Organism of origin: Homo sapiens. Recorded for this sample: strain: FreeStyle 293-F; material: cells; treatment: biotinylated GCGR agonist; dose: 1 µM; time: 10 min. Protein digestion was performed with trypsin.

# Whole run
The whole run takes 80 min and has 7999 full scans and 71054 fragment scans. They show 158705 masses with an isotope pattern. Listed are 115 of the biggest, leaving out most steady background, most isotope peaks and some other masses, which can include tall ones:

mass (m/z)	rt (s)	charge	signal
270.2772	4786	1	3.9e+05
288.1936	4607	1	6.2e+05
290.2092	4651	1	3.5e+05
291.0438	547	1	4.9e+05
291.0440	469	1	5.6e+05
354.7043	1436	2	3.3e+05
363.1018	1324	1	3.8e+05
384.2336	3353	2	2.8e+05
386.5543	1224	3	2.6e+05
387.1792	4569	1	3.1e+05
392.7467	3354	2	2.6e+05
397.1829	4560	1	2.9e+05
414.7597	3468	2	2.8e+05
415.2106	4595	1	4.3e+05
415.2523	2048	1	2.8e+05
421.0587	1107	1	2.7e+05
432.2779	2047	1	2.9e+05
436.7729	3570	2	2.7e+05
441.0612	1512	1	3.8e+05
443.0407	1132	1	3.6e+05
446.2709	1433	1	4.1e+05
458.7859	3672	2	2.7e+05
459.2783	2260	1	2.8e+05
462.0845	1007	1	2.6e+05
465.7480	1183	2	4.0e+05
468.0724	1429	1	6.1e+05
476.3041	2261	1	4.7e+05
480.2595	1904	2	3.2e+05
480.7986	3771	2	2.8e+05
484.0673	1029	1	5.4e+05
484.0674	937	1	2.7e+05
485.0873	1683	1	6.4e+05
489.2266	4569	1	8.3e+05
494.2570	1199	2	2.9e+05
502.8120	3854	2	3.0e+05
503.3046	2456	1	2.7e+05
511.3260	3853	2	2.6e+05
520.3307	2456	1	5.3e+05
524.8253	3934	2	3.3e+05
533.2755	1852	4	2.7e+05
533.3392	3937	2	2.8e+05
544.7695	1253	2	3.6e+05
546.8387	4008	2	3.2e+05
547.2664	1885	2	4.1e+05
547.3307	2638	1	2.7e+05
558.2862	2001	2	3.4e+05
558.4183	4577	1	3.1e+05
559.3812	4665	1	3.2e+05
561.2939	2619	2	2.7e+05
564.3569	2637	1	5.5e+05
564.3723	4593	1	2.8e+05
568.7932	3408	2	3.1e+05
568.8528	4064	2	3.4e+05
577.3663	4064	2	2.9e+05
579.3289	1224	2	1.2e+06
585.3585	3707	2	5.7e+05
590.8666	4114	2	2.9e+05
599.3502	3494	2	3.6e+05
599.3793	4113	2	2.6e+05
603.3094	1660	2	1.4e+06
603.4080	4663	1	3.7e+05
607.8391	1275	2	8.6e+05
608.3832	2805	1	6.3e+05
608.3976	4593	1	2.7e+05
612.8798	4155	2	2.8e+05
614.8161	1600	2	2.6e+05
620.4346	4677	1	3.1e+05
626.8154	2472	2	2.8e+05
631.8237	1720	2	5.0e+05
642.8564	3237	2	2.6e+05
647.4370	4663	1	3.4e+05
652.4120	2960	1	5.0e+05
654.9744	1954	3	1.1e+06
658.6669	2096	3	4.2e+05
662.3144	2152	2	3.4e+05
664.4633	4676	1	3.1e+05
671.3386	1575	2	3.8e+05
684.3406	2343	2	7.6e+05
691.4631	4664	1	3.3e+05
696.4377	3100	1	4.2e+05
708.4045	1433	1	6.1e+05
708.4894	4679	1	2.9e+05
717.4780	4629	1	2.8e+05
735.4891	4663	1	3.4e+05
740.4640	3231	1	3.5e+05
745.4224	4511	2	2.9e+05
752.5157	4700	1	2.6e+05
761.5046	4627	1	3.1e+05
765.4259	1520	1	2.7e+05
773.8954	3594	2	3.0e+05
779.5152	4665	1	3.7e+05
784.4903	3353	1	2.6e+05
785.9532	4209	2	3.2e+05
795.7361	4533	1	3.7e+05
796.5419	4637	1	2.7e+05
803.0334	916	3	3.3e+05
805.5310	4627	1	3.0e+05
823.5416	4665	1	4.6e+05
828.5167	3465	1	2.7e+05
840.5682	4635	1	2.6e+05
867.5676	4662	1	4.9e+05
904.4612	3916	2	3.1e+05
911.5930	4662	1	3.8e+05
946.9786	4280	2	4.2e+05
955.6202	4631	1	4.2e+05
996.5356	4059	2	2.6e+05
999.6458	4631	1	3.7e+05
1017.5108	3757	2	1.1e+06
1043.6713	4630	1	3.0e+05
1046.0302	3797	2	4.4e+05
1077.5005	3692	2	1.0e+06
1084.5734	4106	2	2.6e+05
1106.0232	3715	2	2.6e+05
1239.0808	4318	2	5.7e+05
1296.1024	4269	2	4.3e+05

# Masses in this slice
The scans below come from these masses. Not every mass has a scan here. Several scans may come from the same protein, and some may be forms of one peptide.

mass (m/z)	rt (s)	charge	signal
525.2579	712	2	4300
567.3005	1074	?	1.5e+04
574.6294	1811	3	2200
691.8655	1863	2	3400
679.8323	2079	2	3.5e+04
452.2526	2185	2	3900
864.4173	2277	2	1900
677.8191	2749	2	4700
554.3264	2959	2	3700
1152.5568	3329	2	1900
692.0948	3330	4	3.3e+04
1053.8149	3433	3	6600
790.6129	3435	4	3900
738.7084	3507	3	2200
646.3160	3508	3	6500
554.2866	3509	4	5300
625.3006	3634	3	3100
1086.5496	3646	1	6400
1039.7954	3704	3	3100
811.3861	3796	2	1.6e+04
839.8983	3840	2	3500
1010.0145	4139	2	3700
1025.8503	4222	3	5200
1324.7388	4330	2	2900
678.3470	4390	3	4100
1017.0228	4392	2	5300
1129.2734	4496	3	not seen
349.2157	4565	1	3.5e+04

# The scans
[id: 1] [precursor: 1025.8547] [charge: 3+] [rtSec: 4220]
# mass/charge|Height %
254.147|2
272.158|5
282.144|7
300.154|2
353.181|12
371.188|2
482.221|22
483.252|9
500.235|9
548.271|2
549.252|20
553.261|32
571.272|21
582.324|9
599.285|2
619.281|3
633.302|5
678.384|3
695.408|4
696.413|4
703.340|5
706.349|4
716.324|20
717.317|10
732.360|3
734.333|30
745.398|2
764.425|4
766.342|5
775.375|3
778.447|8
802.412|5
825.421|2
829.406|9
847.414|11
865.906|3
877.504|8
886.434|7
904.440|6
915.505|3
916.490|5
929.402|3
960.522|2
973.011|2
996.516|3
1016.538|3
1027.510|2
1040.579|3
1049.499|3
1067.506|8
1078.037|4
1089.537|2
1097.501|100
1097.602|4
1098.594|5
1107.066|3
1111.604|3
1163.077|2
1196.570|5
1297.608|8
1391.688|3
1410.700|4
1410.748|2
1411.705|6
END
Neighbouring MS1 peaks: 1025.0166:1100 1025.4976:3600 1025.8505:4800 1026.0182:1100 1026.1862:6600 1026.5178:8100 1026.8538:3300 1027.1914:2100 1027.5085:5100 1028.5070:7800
First choice: KETAEAFLGHPVTNAVITVPAYFNDSQR
Reliability: 90%
Protein: Heat shock 70 kDa protein 1-like (HSPA1L, P34931)
Assigned peaks: 619.28 -> y5; 766.34 -> y6; 929.40 -> y7; 1097.50 -> y9; 549.25 -> y9 2+; 1196.57 -> y10; 1297.61 -> y11; 1410.70 -> y12; 996.52 -> y18 2+; 1067.51 -> b10-NH3; 775.38 -> b15-NH3 2+; 582.32 -> internal-PVTNAV; 1411.71 -> y12 13C

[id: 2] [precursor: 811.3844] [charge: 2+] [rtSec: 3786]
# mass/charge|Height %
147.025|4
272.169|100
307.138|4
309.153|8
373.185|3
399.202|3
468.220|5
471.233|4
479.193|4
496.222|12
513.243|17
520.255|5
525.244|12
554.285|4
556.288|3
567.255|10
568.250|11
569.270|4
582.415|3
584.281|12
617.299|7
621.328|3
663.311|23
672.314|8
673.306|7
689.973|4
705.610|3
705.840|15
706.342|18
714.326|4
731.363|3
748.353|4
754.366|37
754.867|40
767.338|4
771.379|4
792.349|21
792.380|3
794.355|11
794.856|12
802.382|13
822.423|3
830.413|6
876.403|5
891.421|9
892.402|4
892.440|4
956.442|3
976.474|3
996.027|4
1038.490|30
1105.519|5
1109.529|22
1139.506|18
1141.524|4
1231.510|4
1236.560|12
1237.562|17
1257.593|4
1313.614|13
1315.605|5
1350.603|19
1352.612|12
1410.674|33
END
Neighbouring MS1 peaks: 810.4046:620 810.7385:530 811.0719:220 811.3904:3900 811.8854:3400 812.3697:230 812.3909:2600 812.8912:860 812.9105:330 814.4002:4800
First choice: NPPGFAFVEFEDPR
Reliability: 99%
Protein: Serine/arginine-rich splicing factor 3 (SRSF3, P84103) (or a close relative)
Assigned peaks: 272.17 -> y2; 663.31 -> y5; 792.35 -> y6; 891.42 -> y7; 1038.49 -> y8; 1109.53 -> y9; 1313.61 -> y11; 1410.67 -> y12; 705.84 -> y12 2+; 754.37 -> y13 2+; 309.15 -> b3; 513.24 -> b5; 584.28 -> b6; 731.36 -> b7; 830.41 -> b8; 1350.60 -> b12; 496.22 -> b5-NH3; 567.26 -> b6-NH3; 714.33 -> b7-NH3; 556.29 -> a6; 802.38 -> prec-H2O 2+; 373.19 -> internal-PGFA; 399.20 -> internal-PPGF; 520.26 -> internal-PGFAF; 706.34 -> y12 2+ 13C; 754.87 -> y13 2+ 13C

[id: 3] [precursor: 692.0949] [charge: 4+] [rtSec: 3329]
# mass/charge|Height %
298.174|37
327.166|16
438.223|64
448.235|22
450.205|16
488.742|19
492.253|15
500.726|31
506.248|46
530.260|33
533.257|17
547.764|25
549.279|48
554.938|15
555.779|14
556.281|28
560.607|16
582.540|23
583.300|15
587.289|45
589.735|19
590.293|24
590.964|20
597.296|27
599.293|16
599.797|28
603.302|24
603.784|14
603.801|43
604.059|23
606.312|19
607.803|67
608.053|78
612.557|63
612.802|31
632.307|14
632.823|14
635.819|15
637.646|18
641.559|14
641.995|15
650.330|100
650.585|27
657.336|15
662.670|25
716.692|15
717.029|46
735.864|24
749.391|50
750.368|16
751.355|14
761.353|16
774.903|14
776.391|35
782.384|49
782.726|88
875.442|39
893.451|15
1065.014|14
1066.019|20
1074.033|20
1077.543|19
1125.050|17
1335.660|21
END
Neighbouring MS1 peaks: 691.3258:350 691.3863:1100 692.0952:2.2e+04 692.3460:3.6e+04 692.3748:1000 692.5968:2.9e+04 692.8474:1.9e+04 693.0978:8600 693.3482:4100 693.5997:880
First choice: (cam)-LTTPTYGDLNHLVSATMSGVTTC(cam)LR
Reliability: 25%
Could also be: LTTPTYGDLNH(cam)LVSATMSGVTTC(cam)LR (prob. 5%)
Protein: Tubulin beta chain (TUBB, P07437) (or a close relative), if the peptide is right
Assigned peaks for the leading candidate: 448.24 -> y3; 549.28 -> y4; 650.33 -> y5; 749.39 -> y6; 893.45 -> y8; 635.82 -> b11 2+; 632.31 -> y5-H2O; 875.44 -> y8-H2O; 438.22 -> y8-H2O 2+; 776.39 -> b14-H2O 2+

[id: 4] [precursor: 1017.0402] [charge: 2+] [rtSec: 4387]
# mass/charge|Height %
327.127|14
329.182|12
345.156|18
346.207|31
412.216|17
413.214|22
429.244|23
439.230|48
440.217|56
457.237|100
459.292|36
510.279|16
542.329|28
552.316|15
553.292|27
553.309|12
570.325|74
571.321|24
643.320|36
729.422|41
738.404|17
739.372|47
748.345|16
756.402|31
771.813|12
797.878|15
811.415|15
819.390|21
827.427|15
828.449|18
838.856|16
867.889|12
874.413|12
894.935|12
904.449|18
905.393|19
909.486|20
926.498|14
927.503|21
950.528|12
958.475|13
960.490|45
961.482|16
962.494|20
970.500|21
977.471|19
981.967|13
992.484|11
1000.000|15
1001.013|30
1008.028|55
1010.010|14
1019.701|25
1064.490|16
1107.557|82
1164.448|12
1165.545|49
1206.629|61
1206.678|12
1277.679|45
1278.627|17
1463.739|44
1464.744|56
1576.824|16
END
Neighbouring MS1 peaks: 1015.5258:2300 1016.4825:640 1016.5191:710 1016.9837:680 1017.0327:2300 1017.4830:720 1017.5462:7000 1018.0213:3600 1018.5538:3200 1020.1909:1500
First choice: QTNIIWAVFC(cam)AGNVIAQK
Reliability: 99%
Protein: Dol-P-Glc:Glc(2)Man(9)GlcNAc(2)-PP-Dol alpha-1,2-glucosyltransferase (ALG10, Q5BKT4) (or a close relative)
Assigned peaks: 346.21 -> y3; 459.29 -> y4; 729.42 -> y7; 960.49 -> y9; 1107.56 -> y10; 1206.63 -> y11; 1463.74 -> y13; 1576.82 -> y14; 457.24 -> b4; 570.33 -> b5; 756.40 -> b6; 926.50 -> b8; 329.18 -> y3-NH3; 327.13 -> b3-NH3; 439.23 -> b4-H2O; 440.22 -> b4-NH3; 552.32 -> b5-H2O; 553.29 -> b5-NH3; 739.37 -> b6-NH3; 909.49 -> b8-NH3; 429.24 -> a4; 542.33 -> a5; 1008.03 -> prec-H2O 2+; 1464.74 -> y13 13C

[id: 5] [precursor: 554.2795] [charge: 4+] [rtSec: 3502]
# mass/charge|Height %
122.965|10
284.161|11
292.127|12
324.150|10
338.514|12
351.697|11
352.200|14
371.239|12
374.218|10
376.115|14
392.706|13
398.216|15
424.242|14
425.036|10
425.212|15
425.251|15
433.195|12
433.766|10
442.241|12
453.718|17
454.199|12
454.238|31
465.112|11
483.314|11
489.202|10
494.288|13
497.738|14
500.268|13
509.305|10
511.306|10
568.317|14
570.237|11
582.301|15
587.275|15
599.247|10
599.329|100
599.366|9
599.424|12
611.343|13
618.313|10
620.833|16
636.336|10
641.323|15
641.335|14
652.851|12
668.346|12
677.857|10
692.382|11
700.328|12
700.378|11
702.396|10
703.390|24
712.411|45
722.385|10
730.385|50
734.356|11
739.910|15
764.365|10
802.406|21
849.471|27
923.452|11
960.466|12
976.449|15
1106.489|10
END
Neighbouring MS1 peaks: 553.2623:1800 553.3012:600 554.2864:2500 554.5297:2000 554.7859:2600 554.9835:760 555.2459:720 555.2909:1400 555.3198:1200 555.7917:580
First choice: ALREPYMDEIFHLPQAQR
Reliability: 90%
Protein: Dol-P-Glc:Glc(2)Man(9)GlcNAc(2)-PP-Dol alpha-1,2-glucosyltransferase (ALG10, Q5BKT4) (or a close relative)
Assigned peaks: 374.22 -> y3; 599.33 -> y5; 712.41 -> y6; 849.47 -> y7; 284.16 -> b5 2+; 730.39 -> b6; 976.45 -> b8; 582.30 -> y5-NH3; 668.35 -> y11-H2O 2+; 734.36 -> y12-NH3 2+; 702.40 -> a6; 376.12 -> internal-MDE; 425.21 -> internal-PQAQ; 489.20 -> internal-MDEI; 511.31 -> internal-IFHL

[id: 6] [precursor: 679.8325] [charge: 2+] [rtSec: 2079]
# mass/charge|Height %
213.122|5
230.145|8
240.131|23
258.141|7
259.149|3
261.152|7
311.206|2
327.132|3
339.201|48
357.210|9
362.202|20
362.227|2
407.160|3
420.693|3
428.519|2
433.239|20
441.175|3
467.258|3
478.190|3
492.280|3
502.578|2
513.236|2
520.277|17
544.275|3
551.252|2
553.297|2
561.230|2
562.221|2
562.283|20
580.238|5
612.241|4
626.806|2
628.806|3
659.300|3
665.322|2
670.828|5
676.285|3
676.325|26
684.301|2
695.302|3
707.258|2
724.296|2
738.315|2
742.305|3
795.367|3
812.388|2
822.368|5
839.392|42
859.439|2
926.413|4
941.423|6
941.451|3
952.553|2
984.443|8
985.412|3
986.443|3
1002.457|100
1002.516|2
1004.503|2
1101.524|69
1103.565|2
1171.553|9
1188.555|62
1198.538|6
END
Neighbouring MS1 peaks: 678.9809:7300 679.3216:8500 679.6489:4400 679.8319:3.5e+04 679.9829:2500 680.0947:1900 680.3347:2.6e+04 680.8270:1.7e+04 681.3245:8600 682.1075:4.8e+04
First choice: (cam)-ISVYYNEATGGK
Reliability: 85%
Protein: Tubulin beta chain (TUBB, P07437)
Assigned peaks: 261.15 -> y3; 362.20 -> y4; 433.24 -> y5; 562.28 -> y6; 676.33 -> y7; 839.39 -> y8; 1002.46 -> y9; 1101.52 -> y10; 1188.56 -> y11; 258.14 -> b2; 357.21 -> b3; 520.28 -> b4; 926.41 -> b7; 544.28 -> y6-H2O; 659.30 -> y7-NH3; 822.37 -> y8-NH3; 984.44 -> y9-H2O; 985.41 -> y9-NH3; 240.13 -> b2-H2O; 339.20 -> b3-H2O; 665.32 -> b5-H2O; 492.28 -> a4; 670.83 -> prec-H2O 2+; 327.13 -> internal-YY; 441.18 -> internal-YYN; 478.19 -> internal-YNEA; 513.24 -> internal-SVYY

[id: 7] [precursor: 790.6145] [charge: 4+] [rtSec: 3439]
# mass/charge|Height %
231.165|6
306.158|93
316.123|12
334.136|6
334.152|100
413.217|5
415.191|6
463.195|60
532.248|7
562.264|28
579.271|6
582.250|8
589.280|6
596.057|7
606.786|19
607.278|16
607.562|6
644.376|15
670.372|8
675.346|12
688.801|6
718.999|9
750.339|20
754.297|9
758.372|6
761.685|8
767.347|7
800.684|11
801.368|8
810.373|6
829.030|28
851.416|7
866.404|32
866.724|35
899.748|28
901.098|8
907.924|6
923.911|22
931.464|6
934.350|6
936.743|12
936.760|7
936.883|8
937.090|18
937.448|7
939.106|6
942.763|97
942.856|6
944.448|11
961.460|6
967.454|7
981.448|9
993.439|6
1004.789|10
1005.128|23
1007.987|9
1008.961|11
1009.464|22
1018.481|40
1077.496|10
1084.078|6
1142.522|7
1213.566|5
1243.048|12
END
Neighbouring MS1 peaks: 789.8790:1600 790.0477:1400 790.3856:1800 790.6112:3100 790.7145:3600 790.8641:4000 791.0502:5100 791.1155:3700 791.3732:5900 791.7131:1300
First choice: FWEVISDEHGIDPTGTYH(cam)GDSDLQLDR
Reliability: 90%
Protein: Tubulin beta chain (TUBB, P07437)
Assigned peaks: 644.38 -> y5; 961.46 -> y8; 1018.48 -> y9; 606.79 -> y10 2+; 767.35 -> y13 2+; 866.40 -> y15 2+; 923.91 -> y16 2+; 1008.96 -> y18 2+; 1077.50 -> y19 2+; 761.69 -> y20 3+; 1243.05 -> y22 2+; 829.03 -> y22 3+; 866.72 -> y23 3+; 899.75 -> y24 3+; 942.76 -> y25 3+; 1004.79 -> y26 3+; 334.15 -> b2; 463.20 -> b3; 562.26 -> b4; 675.35 -> b5; 944.45 -> y8-NH3; 306.16 -> a2; 1005.13 -> y26 3+ 13C; 1009.46 -> y18 2+ 13C

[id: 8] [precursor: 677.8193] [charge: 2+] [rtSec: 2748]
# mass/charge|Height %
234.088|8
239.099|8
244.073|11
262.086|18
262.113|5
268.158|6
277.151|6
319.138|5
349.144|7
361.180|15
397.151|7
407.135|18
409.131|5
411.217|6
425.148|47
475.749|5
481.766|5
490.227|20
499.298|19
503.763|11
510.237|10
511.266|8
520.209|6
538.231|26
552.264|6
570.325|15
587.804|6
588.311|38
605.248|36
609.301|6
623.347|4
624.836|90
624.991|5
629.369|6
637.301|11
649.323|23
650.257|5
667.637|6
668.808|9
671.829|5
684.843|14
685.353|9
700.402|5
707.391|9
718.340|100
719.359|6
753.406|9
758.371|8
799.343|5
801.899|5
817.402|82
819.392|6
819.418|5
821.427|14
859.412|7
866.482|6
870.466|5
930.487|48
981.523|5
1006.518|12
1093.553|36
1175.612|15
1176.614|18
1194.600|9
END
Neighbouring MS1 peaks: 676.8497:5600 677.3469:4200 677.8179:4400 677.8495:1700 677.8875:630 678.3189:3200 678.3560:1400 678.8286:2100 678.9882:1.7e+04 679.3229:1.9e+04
First choice: C(cam)TYLVLDEADR
Reliability: 99%
Protein: Probable ATP-dependent RNA helicase DDX17 (DDX17, Q92841)
Assigned peaks: 361.18 -> y3; 490.23 -> y4; 605.25 -> y5; 718.34 -> y6; 817.40 -> y7; 930.49 -> y8; 1093.55 -> y9; 1194.60 -> y10; 262.09 -> b2; 425.15 -> b3; 538.23 -> b4; 637.30 -> b5; 244.07 -> b2-H2O; 407.14 -> b3-H2O; 234.09 -> a2; 397.15 -> a3; 510.24 -> a4; 609.30 -> a5; 668.81 -> prec-H2O 2+

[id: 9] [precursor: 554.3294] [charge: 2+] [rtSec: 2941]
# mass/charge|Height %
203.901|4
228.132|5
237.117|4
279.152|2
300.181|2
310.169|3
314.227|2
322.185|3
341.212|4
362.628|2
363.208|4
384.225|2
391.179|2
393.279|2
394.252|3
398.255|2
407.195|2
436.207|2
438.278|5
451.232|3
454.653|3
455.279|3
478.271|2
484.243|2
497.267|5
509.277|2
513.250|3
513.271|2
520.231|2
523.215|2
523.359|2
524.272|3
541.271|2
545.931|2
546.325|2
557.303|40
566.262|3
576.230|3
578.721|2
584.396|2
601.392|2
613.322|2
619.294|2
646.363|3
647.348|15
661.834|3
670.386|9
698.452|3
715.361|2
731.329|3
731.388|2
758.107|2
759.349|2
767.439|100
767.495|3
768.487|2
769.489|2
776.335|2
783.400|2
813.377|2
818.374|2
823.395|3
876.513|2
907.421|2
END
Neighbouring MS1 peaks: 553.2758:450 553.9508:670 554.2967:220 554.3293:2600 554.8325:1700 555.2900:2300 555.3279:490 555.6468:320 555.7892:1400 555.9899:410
First choice: LNIPLPPTSR
Reliability: 90%
Protein: Dol-P-Glc:Glc(2)Man(9)GlcNAc(2)-PP-Dol alpha-1,2-glucosyltransferase (ALG10, Q5BKT4)
Assigned peaks: 557.30 -> y5; 279.15 -> y5 2+; 670.39 -> y6; 767.44 -> y7; 384.23 -> y7 2+; 228.13 -> b2; 341.21 -> b3; 438.28 -> b4

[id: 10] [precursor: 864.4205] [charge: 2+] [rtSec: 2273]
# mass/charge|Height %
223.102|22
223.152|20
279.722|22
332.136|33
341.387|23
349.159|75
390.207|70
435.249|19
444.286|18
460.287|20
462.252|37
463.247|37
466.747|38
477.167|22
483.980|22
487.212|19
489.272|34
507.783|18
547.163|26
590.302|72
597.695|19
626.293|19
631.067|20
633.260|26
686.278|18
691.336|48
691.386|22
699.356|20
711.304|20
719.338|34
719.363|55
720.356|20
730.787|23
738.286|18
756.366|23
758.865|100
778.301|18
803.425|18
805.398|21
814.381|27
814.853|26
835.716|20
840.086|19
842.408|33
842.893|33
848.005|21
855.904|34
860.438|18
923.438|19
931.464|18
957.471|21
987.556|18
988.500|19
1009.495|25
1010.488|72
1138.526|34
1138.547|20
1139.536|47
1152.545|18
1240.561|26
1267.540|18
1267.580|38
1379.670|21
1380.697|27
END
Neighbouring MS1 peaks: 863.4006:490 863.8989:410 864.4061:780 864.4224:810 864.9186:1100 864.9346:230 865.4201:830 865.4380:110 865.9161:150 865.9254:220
First choice: (cam)-PGHLQEGFGC(cam)VVTNR
Reliability: 40%
Could also be: PGH(cam)LQEGFGC(cam)VVTNR (prob. 15%)
Protein: SERPINE1 mRNA-binding protein 1 (SERBP1, Q8NC51), if the peptide is right
Assigned peaks for the leading candidate: 390.21 -> y3; 489.27 -> y4; 805.40 -> y7; 1009.50 -> y9; 1138.53 -> y10; 1379.67 -> y12; 758.87 -> y13 2+; 349.16 -> b3; 462.25 -> b4; 590.30 -> b5; 719.34 -> b6; 923.44 -> b8; 855.90 -> prec-NH3 2+; 1139.54 -> y10 13C

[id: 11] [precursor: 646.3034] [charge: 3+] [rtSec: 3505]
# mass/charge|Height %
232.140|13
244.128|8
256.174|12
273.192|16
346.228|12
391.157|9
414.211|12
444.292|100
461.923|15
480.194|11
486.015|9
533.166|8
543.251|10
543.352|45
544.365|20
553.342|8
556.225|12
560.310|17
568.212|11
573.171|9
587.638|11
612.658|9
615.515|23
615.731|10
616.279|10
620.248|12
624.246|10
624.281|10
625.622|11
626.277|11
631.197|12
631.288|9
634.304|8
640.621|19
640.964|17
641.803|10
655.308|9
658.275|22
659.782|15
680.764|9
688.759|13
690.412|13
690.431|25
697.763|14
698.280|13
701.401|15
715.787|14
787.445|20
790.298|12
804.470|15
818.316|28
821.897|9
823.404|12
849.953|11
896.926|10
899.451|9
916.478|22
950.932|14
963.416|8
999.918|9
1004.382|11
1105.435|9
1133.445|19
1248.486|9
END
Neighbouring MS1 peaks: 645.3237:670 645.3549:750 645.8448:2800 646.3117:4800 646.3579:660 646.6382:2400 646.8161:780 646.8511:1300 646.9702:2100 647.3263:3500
First choice: REQEDC(cam)WENFVVLGR
Reliability: 99%
Protein: Zinc finger CCHC domain-containing protein 3 (ZCCHC3, Q9NUD5)
Assigned peaks: 232.14 -> y2; 444.29 -> y4; 543.35 -> y5; 690.43 -> y6; 804.47 -> y7; 560.31 -> y9 2+; 414.21 -> b3; 543.25 -> b4; 658.28 -> b5; 818.32 -> b6; 1004.38 -> b7; 1133.45 -> b8; 624.25 -> b9 2+; 697.76 -> b10 2+; 787.45 -> y7-NH3; 916.48 -> y8-NH3; 615.73 -> b9-NH3 2+; 688.76 -> b10-H2O 2+; 1105.44 -> a8; 640.62 -> prec-NH3 3+; 533.17 -> internal-QEDC(cam)

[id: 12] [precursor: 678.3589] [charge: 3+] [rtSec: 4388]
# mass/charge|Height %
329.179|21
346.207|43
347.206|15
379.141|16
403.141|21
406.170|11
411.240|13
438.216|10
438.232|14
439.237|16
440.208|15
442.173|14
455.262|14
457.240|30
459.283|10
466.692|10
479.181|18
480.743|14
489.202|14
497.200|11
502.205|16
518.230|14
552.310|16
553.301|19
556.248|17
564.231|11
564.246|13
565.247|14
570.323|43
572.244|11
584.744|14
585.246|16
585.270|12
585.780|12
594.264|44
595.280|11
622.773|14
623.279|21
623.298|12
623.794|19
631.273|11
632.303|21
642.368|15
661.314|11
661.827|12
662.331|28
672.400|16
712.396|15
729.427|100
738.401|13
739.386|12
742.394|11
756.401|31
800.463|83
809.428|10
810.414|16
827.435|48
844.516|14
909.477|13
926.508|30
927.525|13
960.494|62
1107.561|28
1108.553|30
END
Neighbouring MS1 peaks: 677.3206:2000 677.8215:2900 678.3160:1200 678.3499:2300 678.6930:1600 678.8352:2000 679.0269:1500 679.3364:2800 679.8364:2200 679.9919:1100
The same neutral mass as scan 4, in a different charge state and at about the same time. The peaks in common include that scan's b4, b5, b6, b8, y3, y7, y9 and y10.
First choice: QTNIIWAVFC(cam)AGNVIAQK
Reliability: 99%
Protein: Dol-P-Glc:Glc(2)Man(9)GlcNAc(2)-PP-Dol alpha-1,2-glucosyltransferase (ALG10, Q5BKT4) (or a close relative)
Assigned peaks: 346.21 -> y3; 672.40 -> y6; 729.43 -> y7; 800.46 -> y8; 960.49 -> y9; 480.74 -> y9 2+; 1107.56 -> y10; 457.24 -> b4; 570.32 -> b5; 756.40 -> b6; 827.44 -> b7; 926.51 -> b8; 329.18 -> y3-NH3; 712.40 -> y7-NH3; 439.24 -> b4-H2O; 440.21 -> b4-NH3; 552.31 -> b5-H2O; 553.30 -> b5-NH3; 738.40 -> b6-H2O; 739.39 -> b6-NH3; 809.43 -> b7-H2O; 810.41 -> b7-NH3; 909.48 -> b8-NH3; 379.14 -> internal-FC(cam)A; 403.14 -> internal-C(cam)AGN

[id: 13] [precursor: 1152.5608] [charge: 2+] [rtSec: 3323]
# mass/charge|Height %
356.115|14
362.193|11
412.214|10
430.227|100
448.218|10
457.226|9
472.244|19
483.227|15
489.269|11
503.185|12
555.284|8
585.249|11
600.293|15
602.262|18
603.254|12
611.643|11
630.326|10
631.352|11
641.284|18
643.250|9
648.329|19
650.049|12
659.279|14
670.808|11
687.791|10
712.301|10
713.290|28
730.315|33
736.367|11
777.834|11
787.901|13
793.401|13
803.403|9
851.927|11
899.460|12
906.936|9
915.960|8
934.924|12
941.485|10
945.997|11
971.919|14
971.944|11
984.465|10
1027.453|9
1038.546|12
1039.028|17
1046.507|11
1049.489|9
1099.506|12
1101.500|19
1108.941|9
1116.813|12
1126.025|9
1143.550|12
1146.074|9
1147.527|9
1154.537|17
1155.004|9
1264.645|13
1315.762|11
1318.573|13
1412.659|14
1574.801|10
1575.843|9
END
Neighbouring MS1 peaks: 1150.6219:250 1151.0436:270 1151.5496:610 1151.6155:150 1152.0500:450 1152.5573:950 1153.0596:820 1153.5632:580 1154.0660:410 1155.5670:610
First choice: (cam)-GDWSVGAPGGVQEITYTVPADK
Reliability: 35%
Protein: Far upstream element-binding protein 3 (FUBP3, Q96I24), if the peptide is right
Assigned peaks: 430.23 -> y4; 793.40 -> y7; 1264.65 -> y11; 1574.80 -> y15; 787.90 -> y15 2+; 851.93 -> y17 2+; 503.19 -> b4; 602.26 -> b5; 659.28 -> b6; 730.32 -> b7; 412.21 -> y4-H2O; 712.30 -> b7-H2O; 1143.55 -> prec-H2O 2+

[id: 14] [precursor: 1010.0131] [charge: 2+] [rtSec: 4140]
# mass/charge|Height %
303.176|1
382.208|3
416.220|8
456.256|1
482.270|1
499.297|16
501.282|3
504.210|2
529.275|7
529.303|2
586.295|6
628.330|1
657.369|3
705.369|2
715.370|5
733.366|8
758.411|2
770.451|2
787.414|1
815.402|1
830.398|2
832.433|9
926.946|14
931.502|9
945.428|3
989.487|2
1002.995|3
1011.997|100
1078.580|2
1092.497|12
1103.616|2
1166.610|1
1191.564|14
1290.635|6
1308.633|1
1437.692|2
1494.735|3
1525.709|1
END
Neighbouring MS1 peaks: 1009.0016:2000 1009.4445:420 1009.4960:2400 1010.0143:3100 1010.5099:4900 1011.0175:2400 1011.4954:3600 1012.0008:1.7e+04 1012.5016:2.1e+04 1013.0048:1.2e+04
First choice: SIGMDPSDIYAVIQIPGSR
Reliability: 90%
Protein: Zinc finger CCHC domain-containing protein 3 (ZCCHC3, Q9NUD5)
Assigned peaks: 416.22 -> y4; 529.30 -> y5; 657.37 -> y6; 770.45 -> y7; 1103.62 -> y10; 758.41 -> y14 2+; 504.21 -> b5

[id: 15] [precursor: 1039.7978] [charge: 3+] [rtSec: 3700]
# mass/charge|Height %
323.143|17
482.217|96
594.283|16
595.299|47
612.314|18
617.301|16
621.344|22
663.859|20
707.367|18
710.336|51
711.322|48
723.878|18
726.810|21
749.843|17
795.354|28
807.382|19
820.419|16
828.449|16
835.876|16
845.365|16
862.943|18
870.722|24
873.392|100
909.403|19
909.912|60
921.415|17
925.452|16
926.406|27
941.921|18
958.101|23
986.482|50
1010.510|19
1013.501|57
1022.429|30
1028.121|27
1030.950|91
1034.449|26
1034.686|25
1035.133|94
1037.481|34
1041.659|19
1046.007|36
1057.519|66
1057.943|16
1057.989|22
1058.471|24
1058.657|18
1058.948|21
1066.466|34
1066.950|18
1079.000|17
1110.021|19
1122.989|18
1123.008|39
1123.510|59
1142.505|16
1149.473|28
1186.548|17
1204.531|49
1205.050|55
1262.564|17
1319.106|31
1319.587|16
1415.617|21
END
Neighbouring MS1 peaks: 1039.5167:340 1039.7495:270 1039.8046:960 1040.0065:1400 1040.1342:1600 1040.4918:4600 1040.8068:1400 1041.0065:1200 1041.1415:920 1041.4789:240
First choice: VHQLVENTDETYC(cam)IDNEALYDIC(cam)FR
Reliability: 99%
Protein: Tubulin beta chain (TUBB, P07437) (or a close relative)
Assigned peaks: 482.22 -> y3; 595.30 -> y4; 710.34 -> y5; 873.39 -> y6; 986.48 -> y7; 1057.52 -> y8; 1186.55 -> y9; 1415.62 -> y11; 926.41 -> y14 2+; 1149.47 -> y18 2+; 820.42 -> b7; 795.35 -> b13 2+; 909.40 -> b15 2+; 1030.95 -> b17 2+; 1066.47 -> b18 2+; 1123.01 -> b19 2+; 1204.53 -> b20 2+; 835.88 -> y13-H2O 2+; 1022.43 -> b17-NH3 2+; 1057.94 -> b18-NH3 2+; 1123.51 -> b19 2+ 13C

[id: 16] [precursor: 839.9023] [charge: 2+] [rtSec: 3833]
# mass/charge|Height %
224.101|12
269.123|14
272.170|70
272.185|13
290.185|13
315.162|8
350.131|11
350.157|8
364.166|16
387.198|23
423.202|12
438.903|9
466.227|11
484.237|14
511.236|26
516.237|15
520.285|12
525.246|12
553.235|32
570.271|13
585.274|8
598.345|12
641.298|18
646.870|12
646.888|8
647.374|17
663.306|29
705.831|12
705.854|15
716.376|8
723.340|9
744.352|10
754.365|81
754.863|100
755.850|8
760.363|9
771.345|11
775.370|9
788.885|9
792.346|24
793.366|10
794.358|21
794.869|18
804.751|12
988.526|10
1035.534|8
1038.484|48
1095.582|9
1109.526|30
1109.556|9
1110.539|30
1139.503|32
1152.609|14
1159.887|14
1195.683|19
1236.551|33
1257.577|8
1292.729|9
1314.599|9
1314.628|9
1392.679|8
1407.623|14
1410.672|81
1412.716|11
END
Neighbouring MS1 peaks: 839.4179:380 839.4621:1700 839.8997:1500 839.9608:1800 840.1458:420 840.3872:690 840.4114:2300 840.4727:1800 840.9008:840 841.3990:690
Relative to scan 2, the neutral mass is about 57.04 Da heavier. Shared peaks include scan 2's y2, y5, y6, y8, y9, y12, y12 2+ and y13 2+. Shifted by that mass: scan 2's b5 to 570.27, b12 to 1407.62.
First choice: (cam)-NPPGFAFVEFEDPR
Reliability: 80%
Protein: Serine/arginine-rich splicing factor 3 (SRSF3, P84103) (or a close relative), if the peptide is right
Assigned peaks: 272.17 -> y2; 387.20 -> y3; 516.24 -> y4; 663.31 -> y5; 792.35 -> y6; 1038.48 -> y8; 1109.53 -> y9; 1410.67 -> y12; 705.83 -> y12 2+; 754.37 -> y13 2+; 269.12 -> b2; 423.20 -> b4; 570.27 -> b5; 641.30 -> b6; 1407.62 -> b12; 511.24 -> y8-NH3 2+; 1392.68 -> y12-H2O; 553.24 -> b5-NH3; 771.35 -> b7-NH3; 754.86 -> y13 2+ 13C; 1110.54 -> y9 13C

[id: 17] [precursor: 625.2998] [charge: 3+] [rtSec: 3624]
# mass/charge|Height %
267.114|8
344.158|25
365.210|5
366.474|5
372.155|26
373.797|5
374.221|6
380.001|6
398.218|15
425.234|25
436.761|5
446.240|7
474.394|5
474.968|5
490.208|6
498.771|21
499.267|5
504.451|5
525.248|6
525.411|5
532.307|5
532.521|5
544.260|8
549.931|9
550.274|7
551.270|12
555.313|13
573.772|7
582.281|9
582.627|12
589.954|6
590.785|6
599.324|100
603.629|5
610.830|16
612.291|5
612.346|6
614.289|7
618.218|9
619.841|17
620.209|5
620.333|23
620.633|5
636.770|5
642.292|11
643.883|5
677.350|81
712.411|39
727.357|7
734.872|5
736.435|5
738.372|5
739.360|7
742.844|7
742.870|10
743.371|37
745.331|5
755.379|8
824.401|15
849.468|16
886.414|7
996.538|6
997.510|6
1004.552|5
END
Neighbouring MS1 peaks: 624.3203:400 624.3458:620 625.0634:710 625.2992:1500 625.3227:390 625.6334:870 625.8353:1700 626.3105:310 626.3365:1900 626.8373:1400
Relative to scan 5, the neutral mass is about 340.21 Da lighter. Shared peaks include scan 5's y5, y6 and y7.
First choice: EPYMDEIFHLPQAQR
Reliability: 99%
Protein: Dol-P-Glc:Glc(2)Man(9)GlcNAc(2)-PP-Dol alpha-1,2-glucosyltransferase (ALG10, Q5BKT4) (or a close relative)
Assigned peaks: 599.32 -> y5; 712.41 -> y6; 849.47 -> y7; 425.23 -> y7 2+; 996.54 -> y8; 498.77 -> y8 2+; 555.31 -> y9 2+; 619.84 -> y10 2+; 677.35 -> y11 2+; 742.87 -> y12 2+; 824.40 -> y13 2+; 610.83 -> y10-H2O 2+; 372.16 -> b3-H2O; 618.22 -> b5-H2O; 398.22 -> internal-IFH

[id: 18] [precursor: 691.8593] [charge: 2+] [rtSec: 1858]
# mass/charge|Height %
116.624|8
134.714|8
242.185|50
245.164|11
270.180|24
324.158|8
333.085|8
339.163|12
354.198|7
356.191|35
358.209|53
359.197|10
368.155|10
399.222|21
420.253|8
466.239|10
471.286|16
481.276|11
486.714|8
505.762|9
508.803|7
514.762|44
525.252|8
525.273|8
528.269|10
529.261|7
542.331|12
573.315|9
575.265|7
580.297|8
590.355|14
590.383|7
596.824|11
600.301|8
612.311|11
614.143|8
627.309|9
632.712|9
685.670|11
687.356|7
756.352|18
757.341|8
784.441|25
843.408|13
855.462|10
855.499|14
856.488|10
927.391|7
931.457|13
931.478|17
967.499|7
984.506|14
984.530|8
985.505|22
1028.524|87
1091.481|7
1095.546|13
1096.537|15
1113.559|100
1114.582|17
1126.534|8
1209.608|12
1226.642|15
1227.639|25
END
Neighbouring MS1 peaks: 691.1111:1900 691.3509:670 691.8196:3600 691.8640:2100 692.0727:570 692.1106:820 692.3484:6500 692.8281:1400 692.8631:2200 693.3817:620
First choice: (cam)-VLEEANQAINPK
Reliability: 75%
Protein: Probable ATP-dependent RNA helicase DDX17 (DDX17, Q92841), if the peptide is right
Assigned peaks: 358.21 -> y3; 471.29 -> y4; 542.33 -> y5; 784.44 -> y7; 855.46 -> y8; 984.51 -> y9; 1113.56 -> y10; 1226.64 -> y11; 270.18 -> b2; 399.22 -> b3; 528.27 -> b4; 967.50 -> y9-NH3; 1095.55 -> y10-H2O; 1096.54 -> y10-NH3; 1209.61 -> y11-NH3; 242.19 -> a2

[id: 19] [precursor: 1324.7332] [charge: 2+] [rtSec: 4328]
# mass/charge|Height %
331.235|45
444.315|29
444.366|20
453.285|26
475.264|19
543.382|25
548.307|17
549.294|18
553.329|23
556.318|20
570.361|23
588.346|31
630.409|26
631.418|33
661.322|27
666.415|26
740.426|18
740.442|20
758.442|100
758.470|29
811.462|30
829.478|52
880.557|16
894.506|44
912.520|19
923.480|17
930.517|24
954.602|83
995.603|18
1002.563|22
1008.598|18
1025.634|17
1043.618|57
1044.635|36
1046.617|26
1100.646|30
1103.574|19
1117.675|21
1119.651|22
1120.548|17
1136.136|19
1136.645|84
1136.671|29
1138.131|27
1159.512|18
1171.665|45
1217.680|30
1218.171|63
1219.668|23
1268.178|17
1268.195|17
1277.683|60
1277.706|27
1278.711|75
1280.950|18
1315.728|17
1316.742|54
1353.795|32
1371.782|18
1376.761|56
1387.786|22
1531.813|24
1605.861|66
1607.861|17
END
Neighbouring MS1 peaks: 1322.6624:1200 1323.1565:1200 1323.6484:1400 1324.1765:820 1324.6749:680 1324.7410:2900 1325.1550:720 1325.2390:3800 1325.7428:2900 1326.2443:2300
First choice: ITYPLGLATLGATVC(cam)YPVQSVIIAK
Reliability: 99%
Protein: MICOS complex subunit MIC27 (APOOL, Q6UXV4)
Assigned peaks: 331.24 -> y3; 444.32 -> y4; 543.38 -> y5; 630.41 -> y6; 758.47 -> y7; 954.60 -> y9; 1117.68 -> y10; 1277.68 -> y11; 1376.76 -> y12; 1605.86 -> y15; 1002.56 -> y19 2+; 1136.14 -> y22 2+; 1217.68 -> y23 2+; 1268.20 -> y24 2+; 475.26 -> b4; 588.35 -> b5; 758.44 -> b7; 829.48 -> b8; 930.52 -> b9; 1043.62 -> b10; 1100.65 -> b11; 1171.67 -> b12; 1371.78 -> b14; 1531.81 -> b15; 740.44 -> b7-H2O; 811.46 -> b8-H2O; 912.52 -> b9-H2O; 1353.80 -> b14-H2O; 1315.73 -> prec-H2O 2+; 553.33 -> internal-PLGLAT

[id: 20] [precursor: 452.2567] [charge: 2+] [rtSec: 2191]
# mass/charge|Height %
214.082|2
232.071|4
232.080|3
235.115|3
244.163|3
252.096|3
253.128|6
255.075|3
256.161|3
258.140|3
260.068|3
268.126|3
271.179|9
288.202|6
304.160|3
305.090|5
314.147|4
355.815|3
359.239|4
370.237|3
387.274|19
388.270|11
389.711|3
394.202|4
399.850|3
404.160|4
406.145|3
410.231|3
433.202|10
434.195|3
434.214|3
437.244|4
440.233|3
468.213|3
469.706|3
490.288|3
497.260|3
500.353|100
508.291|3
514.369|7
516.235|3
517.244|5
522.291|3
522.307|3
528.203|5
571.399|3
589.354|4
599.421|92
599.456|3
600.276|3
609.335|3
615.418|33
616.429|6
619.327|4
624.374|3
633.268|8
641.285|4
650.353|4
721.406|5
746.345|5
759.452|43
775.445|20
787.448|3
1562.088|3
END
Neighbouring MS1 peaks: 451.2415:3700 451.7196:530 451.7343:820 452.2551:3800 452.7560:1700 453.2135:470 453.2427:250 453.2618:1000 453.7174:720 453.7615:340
First choice: (cam)-SC(cam)VIVIR
Reliability: 75%
Could also be: (cam)-SC(cam)VIVLR (prob. 15%)
Protein: Interleukin enhancer-binding factor 3 (ILF3, Q12906) (or a close relative)
Assigned peaks for the leading candidate: 288.20 -> y2; 387.27 -> y3; 500.35 -> y4; 599.42 -> y5; 759.45 -> y6; 305.09 -> b2; 404.16 -> b3; 517.24 -> b4; 271.18 -> y2-NH3

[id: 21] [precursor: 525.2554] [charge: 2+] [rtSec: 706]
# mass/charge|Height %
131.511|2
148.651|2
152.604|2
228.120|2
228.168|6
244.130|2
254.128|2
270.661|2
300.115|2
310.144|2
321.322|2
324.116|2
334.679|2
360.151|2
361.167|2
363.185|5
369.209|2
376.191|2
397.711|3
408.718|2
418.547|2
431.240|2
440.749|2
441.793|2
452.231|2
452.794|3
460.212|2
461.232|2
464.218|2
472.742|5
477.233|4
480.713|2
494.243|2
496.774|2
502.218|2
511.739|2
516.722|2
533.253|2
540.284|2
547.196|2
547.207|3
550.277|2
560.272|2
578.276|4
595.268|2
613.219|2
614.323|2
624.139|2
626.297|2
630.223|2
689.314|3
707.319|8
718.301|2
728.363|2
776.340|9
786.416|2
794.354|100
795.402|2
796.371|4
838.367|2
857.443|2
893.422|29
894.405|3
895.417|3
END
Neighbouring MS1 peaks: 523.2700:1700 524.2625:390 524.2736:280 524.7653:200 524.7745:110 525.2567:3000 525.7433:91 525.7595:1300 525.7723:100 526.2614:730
First choice: (cam)-VVSETNDTK
Reliability: 85%
Protein: Keratin, type I cytoskeletal 18 (KRT18, P05783) (or a close relative)
Assigned peaks: 363.19 -> y3; 477.23 -> y4; 578.28 -> y5; 707.32 -> y6; 794.35 -> y7; 893.42 -> y8; 560.27 -> y5-H2O; 689.31 -> y6-H2O; 776.34 -> y7-H2O; 228.17 -> a2

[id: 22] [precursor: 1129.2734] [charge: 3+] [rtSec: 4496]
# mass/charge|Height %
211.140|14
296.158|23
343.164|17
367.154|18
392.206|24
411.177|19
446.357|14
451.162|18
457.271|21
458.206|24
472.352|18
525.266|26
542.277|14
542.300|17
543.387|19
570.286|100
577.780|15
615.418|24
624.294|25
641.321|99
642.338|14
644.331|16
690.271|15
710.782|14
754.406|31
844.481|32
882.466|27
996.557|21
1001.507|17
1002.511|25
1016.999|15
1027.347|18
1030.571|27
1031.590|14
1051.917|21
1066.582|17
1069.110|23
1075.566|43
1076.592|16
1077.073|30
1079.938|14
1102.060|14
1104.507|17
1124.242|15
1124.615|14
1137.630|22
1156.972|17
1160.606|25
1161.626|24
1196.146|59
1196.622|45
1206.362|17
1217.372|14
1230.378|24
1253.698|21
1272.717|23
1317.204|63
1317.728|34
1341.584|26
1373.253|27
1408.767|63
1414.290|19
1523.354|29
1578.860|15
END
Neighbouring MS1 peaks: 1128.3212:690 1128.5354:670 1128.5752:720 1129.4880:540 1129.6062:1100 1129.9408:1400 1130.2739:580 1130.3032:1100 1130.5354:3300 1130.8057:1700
First choice: (cam)-VADNLAIQLAAVTEDKYEILQSVDDAAIVIK
Reliability: 40%
Protein: Interleukin enhancer-binding factor 3 (ILF3, Q12906), if the peptide is right
Assigned peaks: 472.35 -> y4; 543.39 -> y5; 844.48 -> y8; 1030.57 -> y10; 1075.57 -> y19 2+; 1160.61 -> y21 2+; 1196.15 -> y22 2+; 1373.25 -> y25 2+; 1408.77 -> y26 2+; 343.16 -> b3; 570.29 -> b5; 641.32 -> b6; 754.41 -> b7; 882.47 -> b8; 1066.58 -> b10; 1137.63 -> b11; 1001.51 -> b18 2+; 1253.70 -> y12-H2O; 624.29 -> b6-NH3

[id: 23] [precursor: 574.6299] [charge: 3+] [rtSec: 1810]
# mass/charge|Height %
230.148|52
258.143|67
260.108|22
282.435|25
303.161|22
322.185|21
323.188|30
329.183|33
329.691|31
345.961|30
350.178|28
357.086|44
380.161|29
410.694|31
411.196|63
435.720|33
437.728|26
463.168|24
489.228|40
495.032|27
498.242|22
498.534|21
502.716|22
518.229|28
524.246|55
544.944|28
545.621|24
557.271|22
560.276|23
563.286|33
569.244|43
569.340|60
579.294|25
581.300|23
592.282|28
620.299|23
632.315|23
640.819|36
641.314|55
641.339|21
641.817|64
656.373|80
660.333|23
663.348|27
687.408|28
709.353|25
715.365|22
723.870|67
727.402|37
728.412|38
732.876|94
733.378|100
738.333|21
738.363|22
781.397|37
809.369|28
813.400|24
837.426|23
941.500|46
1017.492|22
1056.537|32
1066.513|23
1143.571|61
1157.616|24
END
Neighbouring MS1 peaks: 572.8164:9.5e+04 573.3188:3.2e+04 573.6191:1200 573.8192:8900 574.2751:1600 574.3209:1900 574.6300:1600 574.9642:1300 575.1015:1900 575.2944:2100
First choice: (cam)-TVAIHSDVDASSVHVK
Reliability: 60%
Protein: Propionyl-CoA carboxylase alpha chain, mitochondrial (PCCA, P05165), if the peptide is right
Assigned peaks: 569.34 -> y5; 656.37 -> y6; 727.40 -> y7; 941.50 -> y9; 1056.54 -> y10; 1143.57 -> y11; 640.82 -> y12 2+; 732.88 -> y14 2+; 258.14 -> b2; 329.18 -> b3; 781.40 -> b7; 498.24 -> b9 2+; 1066.51 -> b10; 563.29 -> y11-H2O 2+; 723.87 -> y14-H2O 2+; 489.23 -> b9-H2O 2+; 230.15 -> a2; 322.19 -> internal-AIH; 411.20 -> internal-SSVH; 733.38 -> y14 2+ 13C

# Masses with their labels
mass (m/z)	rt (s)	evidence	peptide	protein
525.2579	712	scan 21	(cam)-VVSETNDTK	KRT18 (or a close relative)
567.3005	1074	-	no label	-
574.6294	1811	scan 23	(cam)-TVAIHSDVDASSVHVK (uncertain)	PCCA, if the peptide is right
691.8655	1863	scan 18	(cam)-VLEEANQAINPK (uncertain)	DDX17, if the peptide is right
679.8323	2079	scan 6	(cam)-ISVYYNEATGGK	TUBB
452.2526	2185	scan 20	(cam)-SC(cam)VIVIR (I or L uncertain)	ILF3 (or a close relative)
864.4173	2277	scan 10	(cam)-PGHLQEGFGC(cam)VVTNR (only a guess)	SERBP1, if the peptide is right
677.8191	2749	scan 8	C(cam)TYLVLDEADR	DDX17
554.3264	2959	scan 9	LNIPLPPTSR	ALG10
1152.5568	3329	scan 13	(cam)-GDWSVGAPGGVQEITYTVPADK (only a guess)	FUBP3, if the peptide is right
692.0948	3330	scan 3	(cam)-LTTPTYGDLNHLVSATMSGVTTC(cam)LR (only a guess)	TUBB (or a close relative), if the peptide is right
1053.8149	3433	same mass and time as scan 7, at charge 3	FWEVISDEHGIDPTGTYH(cam)GDSDLQLDR	TUBB
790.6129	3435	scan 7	FWEVISDEHGIDPTGTYH(cam)GDSDLQLDR	TUBB
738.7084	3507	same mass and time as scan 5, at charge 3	ALREPYMDEIFHLPQAQR	ALG10 (or a close relative)
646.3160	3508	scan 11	REQEDC(cam)WENFVVLGR	ZCCHC3
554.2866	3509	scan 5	ALREPYMDEIFHLPQAQR	ALG10 (or a close relative)
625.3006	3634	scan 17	EPYMDEIFHLPQAQR	ALG10 (or a close relative)
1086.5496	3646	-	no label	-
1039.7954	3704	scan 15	VHQLVENTDETYC(cam)IDNEALYDIC(cam)FR	TUBB (or a close relative)
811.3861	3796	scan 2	NPPGFAFVEFEDPR	SRSF3 (or a close relative)
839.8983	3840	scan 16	(cam)-NPPGFAFVEFEDPR (uncertain)	SRSF3 (or a close relative), if the peptide is right
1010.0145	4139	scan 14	SIGMDPSDIYAVIQIPGSR	ZCCHC3
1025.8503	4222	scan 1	KETAEAFLGHPVTNAVITVPAYFNDSQR	HSPA1L
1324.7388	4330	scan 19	ITYPLGLATLGATVC(cam)YPVQSVIIAK	APOOL
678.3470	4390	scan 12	QTNIIWAVFC(cam)AGNVIAQK	ALG10 (or a close relative)
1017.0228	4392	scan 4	QTNIIWAVFC(cam)AGNVIAQK	ALG10 (or a close relative)
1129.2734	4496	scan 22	(cam)-VADNLAIQLAAVTEDKYEILQSVDDAAIVIK (only a guess)	ILF3, if the peptide is right
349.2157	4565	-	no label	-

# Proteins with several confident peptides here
- Scans 4, 5, 9, 12 and 17: 4 peptides of Dol-P-Glc:Glc(2)Man(9)GlcNAc(2)-PP-Dol alpha-1,2-glucosyltransferase (ALG10, Q5BKT4). These scans cover residues 30-47, 187-204 and 427-436 of its 473 residues. 3 of the peptides could also come from a close relative.
- Scans 6, 7 and 15: 3 peptides of Tubulin beta chain (TUBB, P07437). These scans cover residues 20-58 and 189-213 of its 444 residues. 1 of the peptides could also come from a close relative. Scan 3 may belong here too.
- Scans 11 and 14: 2 peptides of Zinc finger CCHC domain-containing protein 3 (ZCCHC3, Q9NUD5). These scans cover residues 192-210 and 233-247 of its 403 residues.